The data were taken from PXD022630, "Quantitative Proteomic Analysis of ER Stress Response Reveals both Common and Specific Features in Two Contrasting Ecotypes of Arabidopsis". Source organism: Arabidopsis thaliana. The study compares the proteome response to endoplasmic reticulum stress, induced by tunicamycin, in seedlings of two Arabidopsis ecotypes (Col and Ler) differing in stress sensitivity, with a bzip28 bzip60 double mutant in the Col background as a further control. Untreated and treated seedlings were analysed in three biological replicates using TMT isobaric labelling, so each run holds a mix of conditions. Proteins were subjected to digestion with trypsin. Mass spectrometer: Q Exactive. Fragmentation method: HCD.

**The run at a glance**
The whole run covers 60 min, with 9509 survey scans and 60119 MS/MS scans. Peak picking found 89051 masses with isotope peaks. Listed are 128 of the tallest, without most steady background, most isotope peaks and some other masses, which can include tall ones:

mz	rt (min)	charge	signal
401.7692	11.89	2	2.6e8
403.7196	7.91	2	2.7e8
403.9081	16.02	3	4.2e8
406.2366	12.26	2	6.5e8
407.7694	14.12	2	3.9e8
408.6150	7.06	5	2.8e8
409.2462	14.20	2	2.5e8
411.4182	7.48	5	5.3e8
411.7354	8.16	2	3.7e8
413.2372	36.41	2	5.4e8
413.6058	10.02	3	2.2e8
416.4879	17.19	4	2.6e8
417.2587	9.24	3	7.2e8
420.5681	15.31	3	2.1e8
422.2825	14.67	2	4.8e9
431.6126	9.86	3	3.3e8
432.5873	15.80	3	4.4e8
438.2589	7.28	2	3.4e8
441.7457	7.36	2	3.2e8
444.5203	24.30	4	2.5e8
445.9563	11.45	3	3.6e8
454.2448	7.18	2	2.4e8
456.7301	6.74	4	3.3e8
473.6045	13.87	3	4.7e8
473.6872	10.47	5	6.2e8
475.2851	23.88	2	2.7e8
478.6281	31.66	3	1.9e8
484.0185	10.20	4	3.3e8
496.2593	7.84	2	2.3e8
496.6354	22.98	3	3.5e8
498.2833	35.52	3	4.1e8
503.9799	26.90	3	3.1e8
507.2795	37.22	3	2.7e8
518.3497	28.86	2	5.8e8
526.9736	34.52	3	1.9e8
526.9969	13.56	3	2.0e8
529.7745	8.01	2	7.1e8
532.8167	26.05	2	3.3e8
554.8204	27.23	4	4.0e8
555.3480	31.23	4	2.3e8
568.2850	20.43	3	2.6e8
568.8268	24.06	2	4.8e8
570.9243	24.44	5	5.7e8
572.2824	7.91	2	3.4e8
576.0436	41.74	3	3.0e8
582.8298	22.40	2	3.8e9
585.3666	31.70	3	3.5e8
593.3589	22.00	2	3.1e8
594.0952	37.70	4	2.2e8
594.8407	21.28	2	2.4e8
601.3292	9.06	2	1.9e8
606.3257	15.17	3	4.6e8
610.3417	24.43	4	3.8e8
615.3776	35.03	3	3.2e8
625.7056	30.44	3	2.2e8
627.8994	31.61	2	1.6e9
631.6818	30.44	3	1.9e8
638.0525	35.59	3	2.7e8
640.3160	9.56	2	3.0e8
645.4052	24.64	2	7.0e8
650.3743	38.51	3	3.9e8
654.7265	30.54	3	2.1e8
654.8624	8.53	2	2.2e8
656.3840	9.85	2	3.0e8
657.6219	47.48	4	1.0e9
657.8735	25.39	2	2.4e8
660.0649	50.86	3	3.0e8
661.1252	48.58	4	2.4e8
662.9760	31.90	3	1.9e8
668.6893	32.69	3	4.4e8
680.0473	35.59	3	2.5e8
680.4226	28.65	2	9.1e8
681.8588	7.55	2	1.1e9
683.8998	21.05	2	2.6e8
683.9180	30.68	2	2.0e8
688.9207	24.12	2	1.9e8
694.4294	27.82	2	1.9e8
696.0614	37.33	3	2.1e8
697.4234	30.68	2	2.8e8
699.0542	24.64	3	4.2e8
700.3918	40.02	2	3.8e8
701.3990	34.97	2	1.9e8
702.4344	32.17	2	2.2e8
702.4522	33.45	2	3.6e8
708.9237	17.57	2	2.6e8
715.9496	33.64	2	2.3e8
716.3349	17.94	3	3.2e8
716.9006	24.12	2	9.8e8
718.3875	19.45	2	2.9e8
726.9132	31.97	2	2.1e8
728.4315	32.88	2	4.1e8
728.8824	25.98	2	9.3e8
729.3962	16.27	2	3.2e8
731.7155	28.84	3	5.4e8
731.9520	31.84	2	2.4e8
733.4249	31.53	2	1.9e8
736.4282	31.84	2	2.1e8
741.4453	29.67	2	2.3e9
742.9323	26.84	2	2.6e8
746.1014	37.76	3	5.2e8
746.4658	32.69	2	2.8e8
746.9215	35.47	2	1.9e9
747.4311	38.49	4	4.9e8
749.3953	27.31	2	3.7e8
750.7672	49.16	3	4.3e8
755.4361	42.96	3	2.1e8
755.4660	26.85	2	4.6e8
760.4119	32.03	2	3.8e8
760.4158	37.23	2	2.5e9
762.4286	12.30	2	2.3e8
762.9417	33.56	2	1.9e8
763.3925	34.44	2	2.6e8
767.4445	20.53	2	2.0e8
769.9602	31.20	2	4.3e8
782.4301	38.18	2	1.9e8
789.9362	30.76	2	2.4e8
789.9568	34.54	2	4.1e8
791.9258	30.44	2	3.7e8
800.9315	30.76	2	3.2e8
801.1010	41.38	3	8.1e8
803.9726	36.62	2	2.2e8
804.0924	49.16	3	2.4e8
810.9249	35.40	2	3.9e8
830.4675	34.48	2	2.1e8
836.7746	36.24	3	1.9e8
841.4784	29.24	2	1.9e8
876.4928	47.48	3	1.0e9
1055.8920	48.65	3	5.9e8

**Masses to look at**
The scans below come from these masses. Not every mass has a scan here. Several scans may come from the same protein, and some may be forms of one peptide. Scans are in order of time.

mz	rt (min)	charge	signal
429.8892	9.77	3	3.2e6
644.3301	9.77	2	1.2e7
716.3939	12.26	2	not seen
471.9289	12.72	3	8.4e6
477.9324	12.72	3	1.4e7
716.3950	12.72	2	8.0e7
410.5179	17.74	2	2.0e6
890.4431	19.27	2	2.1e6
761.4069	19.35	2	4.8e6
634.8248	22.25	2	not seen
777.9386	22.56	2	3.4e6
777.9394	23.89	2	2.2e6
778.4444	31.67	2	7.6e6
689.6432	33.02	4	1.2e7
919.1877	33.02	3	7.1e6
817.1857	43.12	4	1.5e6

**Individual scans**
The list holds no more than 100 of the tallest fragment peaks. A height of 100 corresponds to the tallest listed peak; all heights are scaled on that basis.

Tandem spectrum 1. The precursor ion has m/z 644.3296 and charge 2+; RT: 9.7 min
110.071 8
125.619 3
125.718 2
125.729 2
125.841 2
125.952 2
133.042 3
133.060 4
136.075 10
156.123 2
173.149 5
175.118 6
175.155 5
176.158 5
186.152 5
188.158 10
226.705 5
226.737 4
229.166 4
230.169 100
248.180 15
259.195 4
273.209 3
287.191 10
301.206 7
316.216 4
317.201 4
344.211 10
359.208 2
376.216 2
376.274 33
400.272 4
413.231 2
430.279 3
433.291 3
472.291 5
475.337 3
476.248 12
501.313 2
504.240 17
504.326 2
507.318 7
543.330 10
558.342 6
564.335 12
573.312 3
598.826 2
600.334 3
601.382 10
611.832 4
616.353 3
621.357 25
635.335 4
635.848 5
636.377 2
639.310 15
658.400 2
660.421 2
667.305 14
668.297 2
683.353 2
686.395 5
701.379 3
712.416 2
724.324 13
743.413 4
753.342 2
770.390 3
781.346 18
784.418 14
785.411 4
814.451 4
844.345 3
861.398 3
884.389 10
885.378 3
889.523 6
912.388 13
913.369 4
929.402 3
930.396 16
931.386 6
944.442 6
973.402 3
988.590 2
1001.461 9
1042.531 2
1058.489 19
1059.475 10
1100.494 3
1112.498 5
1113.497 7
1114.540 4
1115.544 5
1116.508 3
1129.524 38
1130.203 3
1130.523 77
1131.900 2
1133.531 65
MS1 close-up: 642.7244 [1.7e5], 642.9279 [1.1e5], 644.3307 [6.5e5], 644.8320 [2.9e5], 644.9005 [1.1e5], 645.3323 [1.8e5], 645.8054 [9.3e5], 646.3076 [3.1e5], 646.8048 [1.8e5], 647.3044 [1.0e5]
Peaks accounted for:
y1 +K[TMT6plex] 376.274
y2 +M 507.318
y3 +G 564.335
y4 +G 621.357
y5 +Y 784.418
y6 +C[Carbamidomethyl] 944.442
y7 +G 1001.461
b1 +[TMT6plex]-G 287.191
b2 +G 344.211
b3 +C[Carbamidomethyl] 504.240
b4 +Y 667.305
b5 +G 724.324
b6 +G 781.346
b7 +M 912.388
a1 259.195
a2 316.216
a3 476.248
a4 639.310
a6 753.342
a7 884.389
imm C(cam) 133.042
imm Y 136.075
cleaved tag 230.169
b4 iso1 668.297
y5 iso1 785.411
a7 iso1 885.378
Ranked matches:
#1 [TMT6plex]-GGC[Carbamidomethyl]YGGMK[TMT6plex] | 99%
From: Early nodulin-like protein 17 (ENODL17, Q39131) (or a close relative)

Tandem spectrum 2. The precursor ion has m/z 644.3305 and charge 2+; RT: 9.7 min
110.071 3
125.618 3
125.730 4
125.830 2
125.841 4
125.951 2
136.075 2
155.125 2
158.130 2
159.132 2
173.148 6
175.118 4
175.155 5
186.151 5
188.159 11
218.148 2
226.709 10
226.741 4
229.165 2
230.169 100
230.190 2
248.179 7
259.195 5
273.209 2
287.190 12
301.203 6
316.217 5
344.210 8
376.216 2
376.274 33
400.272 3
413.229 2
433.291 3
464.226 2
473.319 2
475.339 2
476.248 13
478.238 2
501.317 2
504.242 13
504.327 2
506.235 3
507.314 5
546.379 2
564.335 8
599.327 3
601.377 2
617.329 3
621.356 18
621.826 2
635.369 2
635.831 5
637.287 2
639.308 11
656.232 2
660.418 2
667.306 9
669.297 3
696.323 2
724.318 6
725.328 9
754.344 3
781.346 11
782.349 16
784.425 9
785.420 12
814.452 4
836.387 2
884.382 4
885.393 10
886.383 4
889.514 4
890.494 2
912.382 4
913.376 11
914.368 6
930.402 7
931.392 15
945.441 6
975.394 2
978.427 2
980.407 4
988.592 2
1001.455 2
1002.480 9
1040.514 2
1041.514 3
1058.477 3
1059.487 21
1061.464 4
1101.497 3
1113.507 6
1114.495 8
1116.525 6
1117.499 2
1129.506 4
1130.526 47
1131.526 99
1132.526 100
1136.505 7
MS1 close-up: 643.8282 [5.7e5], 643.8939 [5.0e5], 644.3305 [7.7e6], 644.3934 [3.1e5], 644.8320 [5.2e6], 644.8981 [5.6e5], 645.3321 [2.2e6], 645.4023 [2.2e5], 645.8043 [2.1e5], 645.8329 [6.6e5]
Same precursor as scan 1 and at about the same time. The peaks in common include that scan's b5, b6, b7, y1, y2, y3, y4 and y5.
Peaks accounted for:
y1 +K[TMT6plex] 376.274
y2 +M 507.314
y3 +G 564.335
y4 +G 621.356
y5 +Y 784.425
b1 +[TMT6plex]-G 287.190
b2 +G 344.210
b3 +C[Carbamidomethyl] 504.242
b4 +Y 667.306
b5 +G 724.318
b6 +G 781.346
b7 +M 912.382
a1 259.195
a2 316.217
a3 476.248
a4 639.308
a5 696.323
a7 884.382
imm Y 136.075
cleaved tag 230.169
Ranked matches:
#1 [TMT6plex]-GGC[Carbamidomethyl]YGGMK[TMT6plex] | 99%
From: Early nodulin-like protein 17 (ENODL17, Q39131) (or a close relative)

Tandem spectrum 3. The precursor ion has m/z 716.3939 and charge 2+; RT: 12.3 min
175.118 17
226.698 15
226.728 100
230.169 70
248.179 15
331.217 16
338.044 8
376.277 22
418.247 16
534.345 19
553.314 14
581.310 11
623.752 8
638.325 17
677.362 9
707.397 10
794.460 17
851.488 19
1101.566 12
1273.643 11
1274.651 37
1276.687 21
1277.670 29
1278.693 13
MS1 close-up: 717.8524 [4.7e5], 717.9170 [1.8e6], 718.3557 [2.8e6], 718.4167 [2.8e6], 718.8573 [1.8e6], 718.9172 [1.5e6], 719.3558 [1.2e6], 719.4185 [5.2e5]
Peaks accounted for:
y1 +K[TMT6plex] 376.277
y3 +GT 534.345
y5 +PY 794.460
y6 +G 851.488
y8 +SY 1101.566
b1 +[TMT6plex]-T 331.217
b2 +S 418.247
b3 +Y 581.310
b4 +G 638.325
a3 553.314
p-18(2+) 707.397
cleaved tag 230.169
Ranked matches:
#1 [TMT6plex]-TSYGPYGTK[TMT6plex] | 99%
From: Jacalin-type lectin domain-containing protein (AN1_LOCUS13031, A0A654FD41)

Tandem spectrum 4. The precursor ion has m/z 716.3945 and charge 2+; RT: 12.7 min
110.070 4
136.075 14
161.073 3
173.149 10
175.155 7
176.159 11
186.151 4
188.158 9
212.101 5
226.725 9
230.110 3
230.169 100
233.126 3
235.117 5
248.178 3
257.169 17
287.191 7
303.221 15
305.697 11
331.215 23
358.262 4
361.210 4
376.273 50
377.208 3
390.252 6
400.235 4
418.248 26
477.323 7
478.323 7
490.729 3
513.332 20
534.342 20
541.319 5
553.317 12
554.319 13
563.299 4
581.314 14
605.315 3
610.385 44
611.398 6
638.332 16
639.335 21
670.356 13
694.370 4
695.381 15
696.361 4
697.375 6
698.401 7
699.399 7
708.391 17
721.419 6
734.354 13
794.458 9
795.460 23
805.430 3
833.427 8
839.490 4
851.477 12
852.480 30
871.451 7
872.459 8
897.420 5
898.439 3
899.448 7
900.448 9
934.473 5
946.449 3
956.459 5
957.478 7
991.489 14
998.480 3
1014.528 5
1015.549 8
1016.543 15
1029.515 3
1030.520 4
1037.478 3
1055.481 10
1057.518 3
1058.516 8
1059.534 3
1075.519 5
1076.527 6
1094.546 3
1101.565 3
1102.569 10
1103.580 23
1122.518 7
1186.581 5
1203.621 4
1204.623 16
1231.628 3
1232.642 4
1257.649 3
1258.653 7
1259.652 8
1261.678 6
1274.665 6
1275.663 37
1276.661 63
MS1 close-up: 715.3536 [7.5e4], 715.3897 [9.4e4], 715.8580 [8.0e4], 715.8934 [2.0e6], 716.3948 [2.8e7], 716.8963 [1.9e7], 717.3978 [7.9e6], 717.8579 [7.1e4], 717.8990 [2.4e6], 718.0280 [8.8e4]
Same precursor as scan 3 and at about the same time. Shared peaks include that scan's b2, b3, b4, y1, y3, y5, y6 and y8.
Peaks accounted for:
y1 +K[TMT6plex] 376.273
y2 +T 477.323
y3 +G 534.342
y5 +PY 794.458
y6 +G 851.477
y7 +Y 1014.528
y8 +S 1101.565
b1 +[TMT6plex]-T 331.215
b2 +S 418.248
b3 +Y 581.314
b4 +G 638.332
b6 +PY 898.439
y1-18 358.262
b2-18 400.235
b3-18 563.299
a1 303.221
a2 390.252
a3 553.317
imm Y 136.075
cleaved tag 230.169
Ranked matches:
#1 [TMT6plex]-TSYGPYGTK[TMT6plex] | 99%
From: Jacalin-type lectin domain-containing protein (AN1_LOCUS13031, A0A654FD41)

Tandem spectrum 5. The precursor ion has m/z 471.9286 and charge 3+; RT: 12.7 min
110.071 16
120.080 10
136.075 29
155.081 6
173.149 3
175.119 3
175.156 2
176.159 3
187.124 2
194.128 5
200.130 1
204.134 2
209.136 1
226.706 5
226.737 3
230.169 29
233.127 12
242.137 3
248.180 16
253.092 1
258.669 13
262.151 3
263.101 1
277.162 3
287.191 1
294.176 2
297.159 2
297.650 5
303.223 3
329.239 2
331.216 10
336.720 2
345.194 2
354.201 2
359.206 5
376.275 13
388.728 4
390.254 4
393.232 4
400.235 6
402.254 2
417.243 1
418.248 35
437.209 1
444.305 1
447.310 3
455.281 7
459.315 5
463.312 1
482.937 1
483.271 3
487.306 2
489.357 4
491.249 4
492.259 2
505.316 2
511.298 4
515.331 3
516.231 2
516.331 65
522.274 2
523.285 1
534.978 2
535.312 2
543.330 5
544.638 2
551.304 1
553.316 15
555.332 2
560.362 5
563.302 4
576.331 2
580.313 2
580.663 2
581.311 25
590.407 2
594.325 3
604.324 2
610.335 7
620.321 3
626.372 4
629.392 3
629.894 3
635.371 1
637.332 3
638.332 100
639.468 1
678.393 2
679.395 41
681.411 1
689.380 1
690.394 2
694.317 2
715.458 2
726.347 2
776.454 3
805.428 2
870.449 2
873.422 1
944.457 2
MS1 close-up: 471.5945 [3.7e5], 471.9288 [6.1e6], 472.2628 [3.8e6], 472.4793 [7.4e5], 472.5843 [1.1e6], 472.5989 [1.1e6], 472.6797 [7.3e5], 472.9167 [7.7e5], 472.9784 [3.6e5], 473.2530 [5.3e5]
Relative to scan 3, this peptide measures about 18.01 Da lighter. Recurring here: that scan's b1, b2, b3, b4 and y1. Moved by the same mass: that scan's y3 to 516.331, y5 to 776.454.
Peaks accounted for:
y1 +K[TMT6plex] 376.275
y2 +T[Dehydrated] 459.315
y3 +G 516.331
y3(2+) 258.669
y4 +Y 679.395
y5 +P 776.454
y5(2+) 388.728
y6(2+) +G 417.243
b1 +[TMT6plex]-T 331.216
b2 +S 418.248
b3 +Y 581.311
b4 +G 638.332
b2-18 400.235
b3-18 563.302
b4-18 620.321
a1 303.223
a2 390.254
a3 553.316
a4 610.335
GP internal 155.081
imm Y 136.075
cleaved tag 230.169
Ranked matches:
#1 [TMT6plex]-TSYGPYGT[Dehydrated]K[TMT6plex] | 90%
From: Jacalin-type lectin domain-containing protein (AN1_LOCUS13031, A0A654FD41)

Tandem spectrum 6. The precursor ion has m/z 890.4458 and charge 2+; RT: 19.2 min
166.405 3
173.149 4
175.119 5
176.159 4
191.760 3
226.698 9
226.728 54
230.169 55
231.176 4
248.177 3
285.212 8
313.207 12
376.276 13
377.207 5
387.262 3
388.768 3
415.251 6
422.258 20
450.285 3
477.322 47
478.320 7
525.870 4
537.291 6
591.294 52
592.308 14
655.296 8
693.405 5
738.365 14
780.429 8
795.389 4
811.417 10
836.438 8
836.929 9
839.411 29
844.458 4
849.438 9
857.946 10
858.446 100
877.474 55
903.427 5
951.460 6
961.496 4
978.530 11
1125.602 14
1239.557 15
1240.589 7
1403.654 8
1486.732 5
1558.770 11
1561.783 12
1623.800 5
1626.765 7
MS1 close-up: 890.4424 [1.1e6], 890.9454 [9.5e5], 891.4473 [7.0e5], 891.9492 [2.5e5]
Peaks accounted for:
y1 +K[TMT6plex] 376.276
y2 +T 477.322
y4 +TD 693.405
y5 +S 780.429
y6 +P 877.474
y7 +T 978.530
y8 +F 1125.602
b1 +[TMT6plex]-M[Oxidation] 377.207
b3 +YD 655.296
b5 +FT 903.427
y7-17 961.496
b3-64 591.294
b4-64 738.365
b5-64 839.411
b9-64 1239.557
p-64(2+) 858.446
cleaved tag 230.169
cleaved tag iso1 231.176
y2 iso1 478.320
b3-64 iso1 592.308
Ranked matches:
#1 [TMT6plex]-M[Oxidation]YDFTPSTDTK[TMT6plex] | 99%
From: Jacalin-type lectin domain-containing protein (AN1_LOCUS13031, A0A654FD41)

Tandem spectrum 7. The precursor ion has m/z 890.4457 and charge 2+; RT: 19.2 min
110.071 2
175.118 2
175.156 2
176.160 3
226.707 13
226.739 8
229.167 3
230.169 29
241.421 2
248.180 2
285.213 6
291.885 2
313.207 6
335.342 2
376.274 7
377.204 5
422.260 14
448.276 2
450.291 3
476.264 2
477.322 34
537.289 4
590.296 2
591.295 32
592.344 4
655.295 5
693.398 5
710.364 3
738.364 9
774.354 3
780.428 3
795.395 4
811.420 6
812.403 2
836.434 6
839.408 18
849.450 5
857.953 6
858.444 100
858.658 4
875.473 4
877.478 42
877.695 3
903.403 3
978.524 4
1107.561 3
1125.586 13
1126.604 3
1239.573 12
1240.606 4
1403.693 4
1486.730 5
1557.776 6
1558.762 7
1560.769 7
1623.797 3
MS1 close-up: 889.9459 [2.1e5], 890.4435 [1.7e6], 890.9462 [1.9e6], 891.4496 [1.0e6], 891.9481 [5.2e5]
Same precursor as scan 6 and at about the same time. The peaks in common include that scan's b3, y1, y2, y4, y5, y6, y7 and y8.
Peaks accounted for:
y1 +K[TMT6plex] 376.274
y2 +T 477.322
y3 +D 592.344
y4 +T 693.398
y5 +S 780.428
y6 +P 877.478
y7 +T 978.524
y8 +F 1125.586
y9 +D 1240.606
y10 +Y 1403.693
b1 +[TMT6plex]-M[Oxidation] 377.204
b3 +YD 655.295
b5 +FT 903.403
y8-18 1107.561
b2-64 476.264
b3-64 591.295
b4-64 738.364
b5-64 839.408
b9-64 1239.573
p-64(2+) 858.444
cleaved tag 230.169
y8 iso1 1126.604
Ranked matches:
#1 [TMT6plex]-M[Oxidation]YDFTPSTDTK[TMT6plex] | 99%
From: Jacalin-type lectin domain-containing protein (AN1_LOCUS13031, A0A654FD41)

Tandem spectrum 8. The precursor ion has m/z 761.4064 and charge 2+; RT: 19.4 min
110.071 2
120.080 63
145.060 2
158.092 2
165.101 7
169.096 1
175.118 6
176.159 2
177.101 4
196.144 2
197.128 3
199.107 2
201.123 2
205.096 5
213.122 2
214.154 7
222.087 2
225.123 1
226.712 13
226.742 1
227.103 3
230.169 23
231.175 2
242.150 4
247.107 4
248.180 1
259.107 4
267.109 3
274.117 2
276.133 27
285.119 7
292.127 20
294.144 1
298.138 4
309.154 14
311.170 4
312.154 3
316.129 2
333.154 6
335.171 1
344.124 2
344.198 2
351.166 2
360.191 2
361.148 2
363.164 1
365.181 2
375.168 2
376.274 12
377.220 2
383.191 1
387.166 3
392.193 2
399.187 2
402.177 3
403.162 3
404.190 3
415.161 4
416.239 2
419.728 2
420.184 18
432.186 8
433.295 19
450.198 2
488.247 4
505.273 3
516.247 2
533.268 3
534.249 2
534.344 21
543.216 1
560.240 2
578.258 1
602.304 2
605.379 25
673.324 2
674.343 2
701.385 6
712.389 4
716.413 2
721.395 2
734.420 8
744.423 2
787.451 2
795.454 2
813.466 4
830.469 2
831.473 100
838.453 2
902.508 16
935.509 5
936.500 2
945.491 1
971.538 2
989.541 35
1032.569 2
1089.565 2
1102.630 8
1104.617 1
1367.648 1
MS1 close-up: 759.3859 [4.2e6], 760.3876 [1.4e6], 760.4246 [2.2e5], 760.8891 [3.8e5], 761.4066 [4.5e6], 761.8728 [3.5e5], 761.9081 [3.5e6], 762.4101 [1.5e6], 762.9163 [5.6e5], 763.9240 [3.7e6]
Peaks accounted for:
y1 +K[TMT6plex] 376.274
y2 +G 433.295
y3 +T 534.344
y4 +A 605.379
y5 +E 734.420
y6 +P 831.473
y6(2+) 416.239
y7 +A 902.508
y8 +S 989.541
y9 +I 1102.630
b2 +SG 145.060
b3 +F 292.127
b4 +Q 420.184
b5 +I 533.268
y5-18 716.413
y6-18 813.466
y8-18 971.538
b3-18 274.117
b4-18 402.177
b4-17 403.162
b5-17 516.247
b7-18 673.324
a4 392.193
a5 505.273
AP internal 169.096
GF-28 internal 177.101
PE-28 internal 199.107
IS internal 201.123
GF internal 205.096
QI-28 internal 214.154
PE internal 227.103
QI internal 242.150
FQ internal 276.133
APE internal 298.138
GFQ internal 333.154
PEAT internal 399.187
imm F 120.080
cleaved tag 230.169
cleaved tag iso1 231.175
Ranked matches:
#1 SGFQISAPEATGK[TMT6plex] | 99%
From: Jacalin-type lectin domain-containing protein (AN1_LOCUS13031, A0A654FD41)

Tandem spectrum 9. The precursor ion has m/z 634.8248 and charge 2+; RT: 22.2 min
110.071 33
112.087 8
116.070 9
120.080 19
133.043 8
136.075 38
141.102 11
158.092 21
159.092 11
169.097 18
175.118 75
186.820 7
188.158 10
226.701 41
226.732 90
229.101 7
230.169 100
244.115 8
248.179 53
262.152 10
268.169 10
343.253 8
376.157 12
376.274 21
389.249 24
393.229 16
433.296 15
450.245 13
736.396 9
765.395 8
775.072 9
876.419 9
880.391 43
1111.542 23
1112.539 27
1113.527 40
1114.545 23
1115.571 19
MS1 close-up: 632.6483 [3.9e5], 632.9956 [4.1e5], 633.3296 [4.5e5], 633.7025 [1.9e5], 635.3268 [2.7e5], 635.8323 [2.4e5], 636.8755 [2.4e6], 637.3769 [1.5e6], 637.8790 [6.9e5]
Peaks accounted for:
y1 +R 175.118
y3 +IT 389.249
y7 876.419
b1 +[TMT6plex]-Y 393.229
b2 +G 450.245
b4 +WE 765.395
b5 +D 880.391
y1-17 158.092
imm R-17 112.087
imm Y 136.075
imm W 159.092
cleaved tag 230.169
Ranked matches:
#1 [TMT6plex]-YGWEDITR | 99%
From: E3 ubiquitin-protein ligase KEG (KEG, Q9FY48)

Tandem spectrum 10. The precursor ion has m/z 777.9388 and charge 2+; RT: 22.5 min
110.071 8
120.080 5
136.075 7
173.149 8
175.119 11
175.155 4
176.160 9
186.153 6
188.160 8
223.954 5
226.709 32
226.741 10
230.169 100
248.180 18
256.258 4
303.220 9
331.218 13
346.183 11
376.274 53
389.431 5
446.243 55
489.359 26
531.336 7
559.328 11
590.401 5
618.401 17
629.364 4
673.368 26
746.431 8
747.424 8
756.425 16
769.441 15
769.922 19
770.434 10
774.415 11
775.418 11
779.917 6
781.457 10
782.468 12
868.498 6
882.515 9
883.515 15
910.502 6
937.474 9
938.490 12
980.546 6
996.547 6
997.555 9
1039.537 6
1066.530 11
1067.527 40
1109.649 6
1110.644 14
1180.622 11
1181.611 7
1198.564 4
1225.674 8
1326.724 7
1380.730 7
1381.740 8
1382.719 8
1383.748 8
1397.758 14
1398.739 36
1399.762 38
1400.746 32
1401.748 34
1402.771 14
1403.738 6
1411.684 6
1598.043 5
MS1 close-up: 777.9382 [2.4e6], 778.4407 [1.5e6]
Peaks accounted for:
y1 +K[TMT6plex] 376.274
y2 +I 489.359
y3 +E 618.401
y4 +Y 781.457
y5 +T 882.515
y6 +N 996.547
y7 +L 1109.649
b1 +[TMT6plex]-T 331.218
b2 +N[Deamidated] 446.243
b3 +L 559.328
b4 +N 673.368
b5 +T 774.415
b6 +Y 937.474
b7 +E 1066.530
a1 303.220
a3 531.336
a5 746.431
p-17(2+) 769.441
imm Y 136.075
cleaved tag 230.169
Ranked matches:
#1 [TMT6plex]-TN[Deamidated]LNTYEIK[TMT6plex] | 99%
From: Jacalin-type lectin domain-containing protein (AN1_LOCUS13031, A0A654FD41)

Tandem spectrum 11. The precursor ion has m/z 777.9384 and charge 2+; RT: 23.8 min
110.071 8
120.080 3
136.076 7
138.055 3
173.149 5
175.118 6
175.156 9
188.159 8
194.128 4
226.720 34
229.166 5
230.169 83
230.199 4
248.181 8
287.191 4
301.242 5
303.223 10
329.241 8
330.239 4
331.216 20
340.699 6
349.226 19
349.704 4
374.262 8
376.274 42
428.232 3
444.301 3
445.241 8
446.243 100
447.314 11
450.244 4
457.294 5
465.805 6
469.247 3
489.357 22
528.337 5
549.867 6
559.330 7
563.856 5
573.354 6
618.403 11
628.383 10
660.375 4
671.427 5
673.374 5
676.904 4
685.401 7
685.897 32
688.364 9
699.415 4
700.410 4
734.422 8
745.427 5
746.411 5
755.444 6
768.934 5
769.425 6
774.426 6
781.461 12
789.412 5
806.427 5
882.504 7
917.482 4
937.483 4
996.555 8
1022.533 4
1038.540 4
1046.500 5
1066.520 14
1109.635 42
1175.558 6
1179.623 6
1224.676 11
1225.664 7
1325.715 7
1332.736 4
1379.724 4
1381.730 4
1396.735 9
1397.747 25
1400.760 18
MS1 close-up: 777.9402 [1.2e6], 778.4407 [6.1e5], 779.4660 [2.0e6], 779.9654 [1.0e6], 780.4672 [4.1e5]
Same precursor as scan 10. Shared peaks include scan 10's b7, y1, y2, y3, y4, y5, y6 and y7.
Peaks accounted for:
y1 +K[TMT6plex] 376.274
y2 +I 489.357
y3 +E 618.403
y4 +Y 781.461
y5 +T 882.504
y6 +N 996.555
y7 +L 1109.635
y8 +N[Deamidated] 1224.676
b1 +[TMT6plex]-T 331.216
b2 +N[Deamidated] 446.243
b3 +L 559.330
b4 +N 673.374
b5 +T 774.426
b6 +Y 937.483
b7 +E 1066.520
b8 +I 1179.623
b2-18 428.232
a1 303.223
a7 1038.540
p-18(2+) 768.934
p-17(2+) 769.425
imm Y 136.076
cleaved tag 230.169
y8 iso1 1225.664
Ranked matches:
#1 [TMT6plex]-TN[Deamidated]LNTYEIK[TMT6plex] | 99%
From: Jacalin-type lectin domain-containing protein (AN1_LOCUS13031, A0A654FD41)

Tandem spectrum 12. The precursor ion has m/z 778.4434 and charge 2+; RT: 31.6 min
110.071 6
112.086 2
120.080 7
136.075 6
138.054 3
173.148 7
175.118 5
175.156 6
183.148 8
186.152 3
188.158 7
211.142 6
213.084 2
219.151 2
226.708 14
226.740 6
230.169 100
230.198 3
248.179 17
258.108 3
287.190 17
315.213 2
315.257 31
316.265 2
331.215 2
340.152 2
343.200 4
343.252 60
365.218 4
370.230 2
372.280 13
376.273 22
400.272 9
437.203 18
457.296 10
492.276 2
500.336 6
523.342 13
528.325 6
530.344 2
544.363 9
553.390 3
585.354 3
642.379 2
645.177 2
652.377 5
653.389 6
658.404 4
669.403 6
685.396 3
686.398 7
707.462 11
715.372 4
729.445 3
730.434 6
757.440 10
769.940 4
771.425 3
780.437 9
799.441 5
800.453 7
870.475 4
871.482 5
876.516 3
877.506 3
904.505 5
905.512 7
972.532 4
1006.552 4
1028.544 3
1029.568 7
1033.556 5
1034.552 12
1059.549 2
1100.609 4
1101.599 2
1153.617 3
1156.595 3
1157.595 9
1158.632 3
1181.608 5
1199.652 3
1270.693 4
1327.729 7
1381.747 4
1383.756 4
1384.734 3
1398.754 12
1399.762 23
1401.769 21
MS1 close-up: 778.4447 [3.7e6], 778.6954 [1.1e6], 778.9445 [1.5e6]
Peaks accounted for:
y1 +K[TMT6plex] 376.273
y2 +F 523.342
y3 +E 652.377
y4 +F 799.441
y5 +A 870.475
y7 +GT 1028.544
y9 +GA 1156.595
b1 +[TMT6plex]-G 287.190
b2 +I 400.272
b3 +G 457.296
b4 +A 528.325
b5 +G 585.354
b6 +T 686.398
b7 +A 757.440
b8 +F 904.505
b9 +E 1033.556
a2 372.280
a4 500.336
a6 658.404
a7 729.445
a8 876.516
p-17(2+) 769.940
imm F 120.080
cleaved tag 230.169
a8 iso1 877.506
Ranked matches:
#1 [TMT6plex]-GIGAGTAFEFK[TMT6plex] | 99%
From: Jacalin-type lectin domain-containing protein (AN1_LOCUS13031, A0A654FD41)

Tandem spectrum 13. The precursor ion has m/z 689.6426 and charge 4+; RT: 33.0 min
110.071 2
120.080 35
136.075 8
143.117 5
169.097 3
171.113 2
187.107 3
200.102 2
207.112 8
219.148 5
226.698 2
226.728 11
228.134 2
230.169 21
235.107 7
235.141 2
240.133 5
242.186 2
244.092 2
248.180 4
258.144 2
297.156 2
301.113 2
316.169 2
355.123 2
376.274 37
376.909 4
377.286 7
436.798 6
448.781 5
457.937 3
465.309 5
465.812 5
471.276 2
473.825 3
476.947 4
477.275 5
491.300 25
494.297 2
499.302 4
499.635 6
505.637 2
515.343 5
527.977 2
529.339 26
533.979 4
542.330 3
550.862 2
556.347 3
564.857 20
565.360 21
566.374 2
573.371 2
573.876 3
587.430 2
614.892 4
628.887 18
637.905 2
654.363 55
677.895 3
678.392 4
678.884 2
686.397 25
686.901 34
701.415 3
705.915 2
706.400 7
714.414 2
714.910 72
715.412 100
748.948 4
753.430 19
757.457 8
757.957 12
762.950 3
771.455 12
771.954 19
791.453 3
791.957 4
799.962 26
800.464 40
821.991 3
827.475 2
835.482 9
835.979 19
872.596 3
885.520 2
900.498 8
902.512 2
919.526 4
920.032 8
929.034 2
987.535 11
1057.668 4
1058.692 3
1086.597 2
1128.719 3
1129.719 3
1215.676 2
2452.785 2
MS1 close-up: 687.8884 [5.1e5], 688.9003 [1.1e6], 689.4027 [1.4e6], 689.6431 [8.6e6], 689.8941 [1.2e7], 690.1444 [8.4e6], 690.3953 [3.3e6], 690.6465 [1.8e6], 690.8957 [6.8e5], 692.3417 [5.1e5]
Peaks accounted for:
y1 +K[TMT6plex] 376.274
y2 +D 491.300
y3 +Y 654.363
y4 +V 753.430
y5 +F 900.498
y6 +S 987.535
y7 +V 1086.597
b1 +[TMT6plex]-K[TMT6plex] 587.430
b4 +VSV 872.596
b4(2+) 436.798
b5(2+) +G 465.309
b6 +Q 1057.668
b6(2+) 529.339
b7 +A 1128.719
b7(2+) 564.857
b8(2+) +Q 628.887
b9(2+) +D 686.397
b10(2+) +G 714.910
b11(2+) +I 771.455
b12(2+) +G 799.962
b13(2+) +A 835.482
b7-17(2+) 556.347
b10-17(2+) 706.400
b12-17(2+) 791.453
b15-18(2+) 919.526
GI-28 internal 143.117
VS-18 internal 169.097
GI internal 171.113
VS internal 187.107
QA internal 200.102
SF-28 internal 207.112
GIG internal 228.134
SF internal 235.107
AVS-18 internal 240.133
QD internal 244.092
AVS internal 258.144
QDG internal 301.113
imm F 120.080
imm Y 136.075
cleaved tag 230.169
b5(2+) iso1 465.812
b7(2+) iso1 565.360
b9(2+) iso1 686.901
b10(2+) iso1 715.412
b11(2+) iso1 771.954
b12-17(2+) iso1 791.957
b12(2+) iso1 800.464
b15-18(2+) iso1 920.032
b7 iso1 1129.719
Ranked matches:
#1 [TMT6plex]-K[TMT6plex]VSVGQAQDGIGAVSFVYDK[TMT6plex] | 99%
From: Jacalin-type lectin domain-containing protein (AN1_LOCUS13031, A0A654FD41)

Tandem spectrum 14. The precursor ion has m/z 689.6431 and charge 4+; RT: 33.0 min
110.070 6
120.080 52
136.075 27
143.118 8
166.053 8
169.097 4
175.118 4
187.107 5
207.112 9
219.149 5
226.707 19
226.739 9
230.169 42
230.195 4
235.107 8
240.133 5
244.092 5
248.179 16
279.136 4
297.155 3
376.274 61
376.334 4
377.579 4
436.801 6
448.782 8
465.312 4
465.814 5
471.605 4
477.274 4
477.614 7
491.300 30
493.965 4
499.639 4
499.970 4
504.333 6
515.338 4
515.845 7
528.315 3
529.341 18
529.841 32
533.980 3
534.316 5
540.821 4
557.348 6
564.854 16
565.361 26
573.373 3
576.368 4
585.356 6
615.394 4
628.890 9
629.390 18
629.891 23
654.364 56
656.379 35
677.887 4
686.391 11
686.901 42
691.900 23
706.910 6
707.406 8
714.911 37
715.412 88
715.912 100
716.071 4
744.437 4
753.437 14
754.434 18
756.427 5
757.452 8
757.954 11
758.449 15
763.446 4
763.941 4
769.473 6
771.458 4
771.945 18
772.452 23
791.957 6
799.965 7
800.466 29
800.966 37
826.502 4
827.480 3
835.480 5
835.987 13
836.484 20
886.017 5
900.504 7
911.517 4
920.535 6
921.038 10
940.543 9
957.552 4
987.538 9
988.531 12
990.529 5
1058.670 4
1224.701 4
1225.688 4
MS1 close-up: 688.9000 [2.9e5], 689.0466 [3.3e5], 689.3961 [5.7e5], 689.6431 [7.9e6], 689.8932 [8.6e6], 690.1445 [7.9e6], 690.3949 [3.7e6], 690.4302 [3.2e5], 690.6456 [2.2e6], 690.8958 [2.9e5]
Same precursor as scan 13 and at about the same time. The peaks in common include scan 13's b12(2+), b13(2+), y1, y2, y3, y4, y5 and y6.
Peaks accounted for:
y1 +K[TMT6plex] 376.274
y2 +D 491.300
y3 +Y 654.364
y4 +V 753.437
y5 +F 900.504
y6 +S 987.538
b4(2+) 436.801
b5(2+) +G 465.312
b6(2+) +Q 529.341
b7(2+) +A 564.854
b8(2+) +Q 628.890
b10(2+) +DG 714.911
b11(2+) +I 771.458
b12(2+) +G 799.965
b13(2+) +A 835.480
b9-17(2+) 677.887
imm F 120.080
imm Y 136.075
cleaved tag 230.169
b5(2+) iso1 465.814
Ranked matches:
#1 [TMT6plex]-K[TMT6plex]VSVGQAQDGIGAVSFVYDK[TMT6plex] | 99%
From: Jacalin-type lectin domain-containing protein (AN1_LOCUS13031, A0A654FD41)

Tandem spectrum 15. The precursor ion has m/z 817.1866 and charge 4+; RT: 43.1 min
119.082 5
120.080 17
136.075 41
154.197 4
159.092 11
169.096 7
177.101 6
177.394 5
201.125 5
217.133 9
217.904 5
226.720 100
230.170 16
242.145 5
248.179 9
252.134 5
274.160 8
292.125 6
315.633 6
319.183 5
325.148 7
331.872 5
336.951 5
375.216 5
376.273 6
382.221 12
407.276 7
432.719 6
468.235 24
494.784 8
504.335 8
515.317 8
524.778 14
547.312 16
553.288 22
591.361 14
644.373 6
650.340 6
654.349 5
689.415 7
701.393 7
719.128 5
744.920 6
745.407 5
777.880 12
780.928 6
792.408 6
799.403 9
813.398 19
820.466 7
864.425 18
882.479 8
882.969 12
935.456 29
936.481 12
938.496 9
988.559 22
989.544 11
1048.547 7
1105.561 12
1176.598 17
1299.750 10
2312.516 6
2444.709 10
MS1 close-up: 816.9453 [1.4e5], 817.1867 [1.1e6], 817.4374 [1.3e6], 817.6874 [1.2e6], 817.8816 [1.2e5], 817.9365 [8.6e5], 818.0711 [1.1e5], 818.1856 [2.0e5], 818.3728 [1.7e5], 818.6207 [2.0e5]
Peaks accounted for:
y1 +K[TMT6plex] 376.273
y2 +Q 504.335
y3 +S 591.361
y5 +TQ 820.466
y7 +PA 988.559
y7(2+) 494.784
y10 +PLT 1299.750
b4 650.340
b6 +VN[Deamidated] 864.425
b7 +A 935.456
b8 +I 1048.547
b9 +G 1105.561
b10 +A 1176.598
y4-18 701.393
AIG internal 242.145
GAY internal 292.125
imm Y 136.075
cleaved tag 230.170
Ranked matches:
#1 [TMT6plex]-AGEYVN[Deamidated]AIGAYLAPSGTTPLTPATQSQK[TMT6plex] | 90%
From: Jacalin-type lectin domain-containing protein (AN1_LOCUS13031, A0A654FD41)

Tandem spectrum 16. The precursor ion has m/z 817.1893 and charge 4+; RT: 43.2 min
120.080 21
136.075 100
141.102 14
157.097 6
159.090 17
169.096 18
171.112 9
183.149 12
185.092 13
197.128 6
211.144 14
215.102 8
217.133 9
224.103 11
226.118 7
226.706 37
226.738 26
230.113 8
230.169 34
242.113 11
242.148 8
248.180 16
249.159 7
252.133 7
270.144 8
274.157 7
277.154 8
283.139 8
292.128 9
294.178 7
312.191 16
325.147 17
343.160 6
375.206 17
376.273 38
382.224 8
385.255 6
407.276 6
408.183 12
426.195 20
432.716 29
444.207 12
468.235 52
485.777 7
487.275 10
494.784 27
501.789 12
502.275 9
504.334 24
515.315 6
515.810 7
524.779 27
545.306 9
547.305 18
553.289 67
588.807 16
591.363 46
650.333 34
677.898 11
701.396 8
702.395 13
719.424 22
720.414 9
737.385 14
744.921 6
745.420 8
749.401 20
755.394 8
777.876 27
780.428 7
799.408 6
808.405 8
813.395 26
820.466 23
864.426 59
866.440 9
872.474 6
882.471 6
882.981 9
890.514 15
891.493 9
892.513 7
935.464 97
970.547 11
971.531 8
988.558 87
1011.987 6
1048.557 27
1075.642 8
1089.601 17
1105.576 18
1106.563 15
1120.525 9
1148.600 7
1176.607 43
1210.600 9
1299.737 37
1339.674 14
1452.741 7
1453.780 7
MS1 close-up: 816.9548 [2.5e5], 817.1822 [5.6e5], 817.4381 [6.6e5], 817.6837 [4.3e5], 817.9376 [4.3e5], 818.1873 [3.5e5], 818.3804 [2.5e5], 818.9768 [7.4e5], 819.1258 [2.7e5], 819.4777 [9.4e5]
The same precursor as scan 15 and at about the same time. The peaks in common include that scan's b10, y1, y2, y3, y5, y7, y7(2+) and y10.
Peaks accounted for:
y1 +K[TMT6plex] 376.273
y2 +Q 504.334
y3 +S 591.363
y4 +Q 719.424
y5 +T 820.466
y6 +A 891.493
y7 +P 988.558
y7(2+) 494.784
y8 +T 1089.601
y8(2+) 545.306
y10 +PL 1299.737
b3 +[TMT6plex]-AGE 487.275
b4 +Y 650.333
b5 +V 749.401
b6 +N[Deamidated] 864.426
b7 +A 935.464
b8 +I 1048.557
b9 +G 1105.576
b10 +A 1176.607
b11 +Y 1339.674
b12 +L 1452.741
y4-18 701.396
y4-17 702.395
y7-18 970.547
y7-17 971.531
y7-18(2+) 485.777
a10 1148.600
AP-28 internal 141.102
PS-28 internal 157.097
AP internal 169.096
IG internal 171.112
PL-28 internal 183.149
PS internal 185.092
PL internal 211.144
VN[Deamidated] internal 215.102
PSG-18 internal 224.103
TQ internal 230.113
PSG internal 242.113
AIG internal 242.148
YL-28 internal 249.159
TPA-18 internal 252.133
TPA internal 270.144
YL internal 277.154
GAY internal 292.128
TPL-18 internal 294.178
TPL internal 312.191
PSGT internal 343.160
PSGTT internal 444.207
imm Y 136.075
cleaved tag 230.169
b9 iso1 1106.563
Ranked matches:
#1 [TMT6plex]-AGEYVN[Deamidated]AIGAYLAPSGTTPLTPATQSQK[TMT6plex] | 99%
From: Jacalin-type lectin domain-containing protein (AN1_LOCUS13031, A0A654FD41)

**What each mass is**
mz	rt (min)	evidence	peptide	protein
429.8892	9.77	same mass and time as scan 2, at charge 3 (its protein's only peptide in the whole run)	[TMT6plex]-GGC[Carbamidomethyl]YGGMK[TMT6plex]	ENODL17 (or a close relative) (rests on one peptide)
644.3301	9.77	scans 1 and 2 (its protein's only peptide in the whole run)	[TMT6plex]-GGC[Carbamidomethyl]YGGMK[TMT6plex]	ENODL17 (or a close relative) (rests on one peptide)
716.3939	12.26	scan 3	[TMT6plex]-TSYGPYGTK[TMT6plex]	Jacalin-type lectin domain-containing protein (A0A654FD41)
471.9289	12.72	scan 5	[TMT6plex]-TSYGPYGT[Dehydrated]K[TMT6plex]	Jacalin-type lectin domain-containing protein (A0A654FD41)
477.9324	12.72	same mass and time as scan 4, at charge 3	[TMT6plex]-TSYGPYGTK[TMT6plex]	Jacalin-type lectin domain-containing protein (A0A654FD41)
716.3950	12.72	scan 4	[TMT6plex]-TSYGPYGTK[TMT6plex]	Jacalin-type lectin domain-containing protein (A0A654FD41)
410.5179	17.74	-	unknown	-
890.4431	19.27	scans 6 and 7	[TMT6plex]-M[Oxidation]YDFTPSTDTK[TMT6plex]	Jacalin-type lectin domain-containing protein (A0A654FD41)
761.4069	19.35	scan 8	SGFQISAPEATGK[TMT6plex]	Jacalin-type lectin domain-containing protein (A0A654FD41)
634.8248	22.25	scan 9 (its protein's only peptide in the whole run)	[TMT6plex]-YGWEDITR	KEG (rests on one peptide)
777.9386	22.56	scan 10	[TMT6plex]-TN[Deamidated]LNTYEIK[TMT6plex]	Jacalin-type lectin domain-containing protein (A0A654FD41)
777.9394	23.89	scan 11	[TMT6plex]-TN[Deamidated]LNTYEIK[TMT6plex]	Jacalin-type lectin domain-containing protein (A0A654FD41)
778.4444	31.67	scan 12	[TMT6plex]-GIGAGTAFEFK[TMT6plex]	Jacalin-type lectin domain-containing protein (A0A654FD41)
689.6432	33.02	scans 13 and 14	[TMT6plex]-K[TMT6plex]VSVGQAQDGIGAVSFVYDK[TMT6plex]	Jacalin-type lectin domain-containing protein (A0A654FD41)
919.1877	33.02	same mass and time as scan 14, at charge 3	[TMT6plex]-K[TMT6plex]VSVGQAQDGIGAVSFVYDK[TMT6plex]	Jacalin-type lectin domain-containing protein (A0A654FD41)
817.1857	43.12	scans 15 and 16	[TMT6plex]-AGEYVN[Deamidated]AIGAYLAPSGTTPLTPATQSQK[TMT6plex]	Jacalin-type lectin domain-containing protein (A0A654FD41)

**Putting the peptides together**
- Scans 3, 4, 5, 6, 7, 8, 10, 11, 12, 13, 14, 15 and 16: 7 peptides of Jacalin-type lectin domain-containing protein (AN1_LOCUS13031, A0A654FD41). These scans cover residues 84-105, 337-356, 526-553, 575-594 and 657-667 of its 696 residues.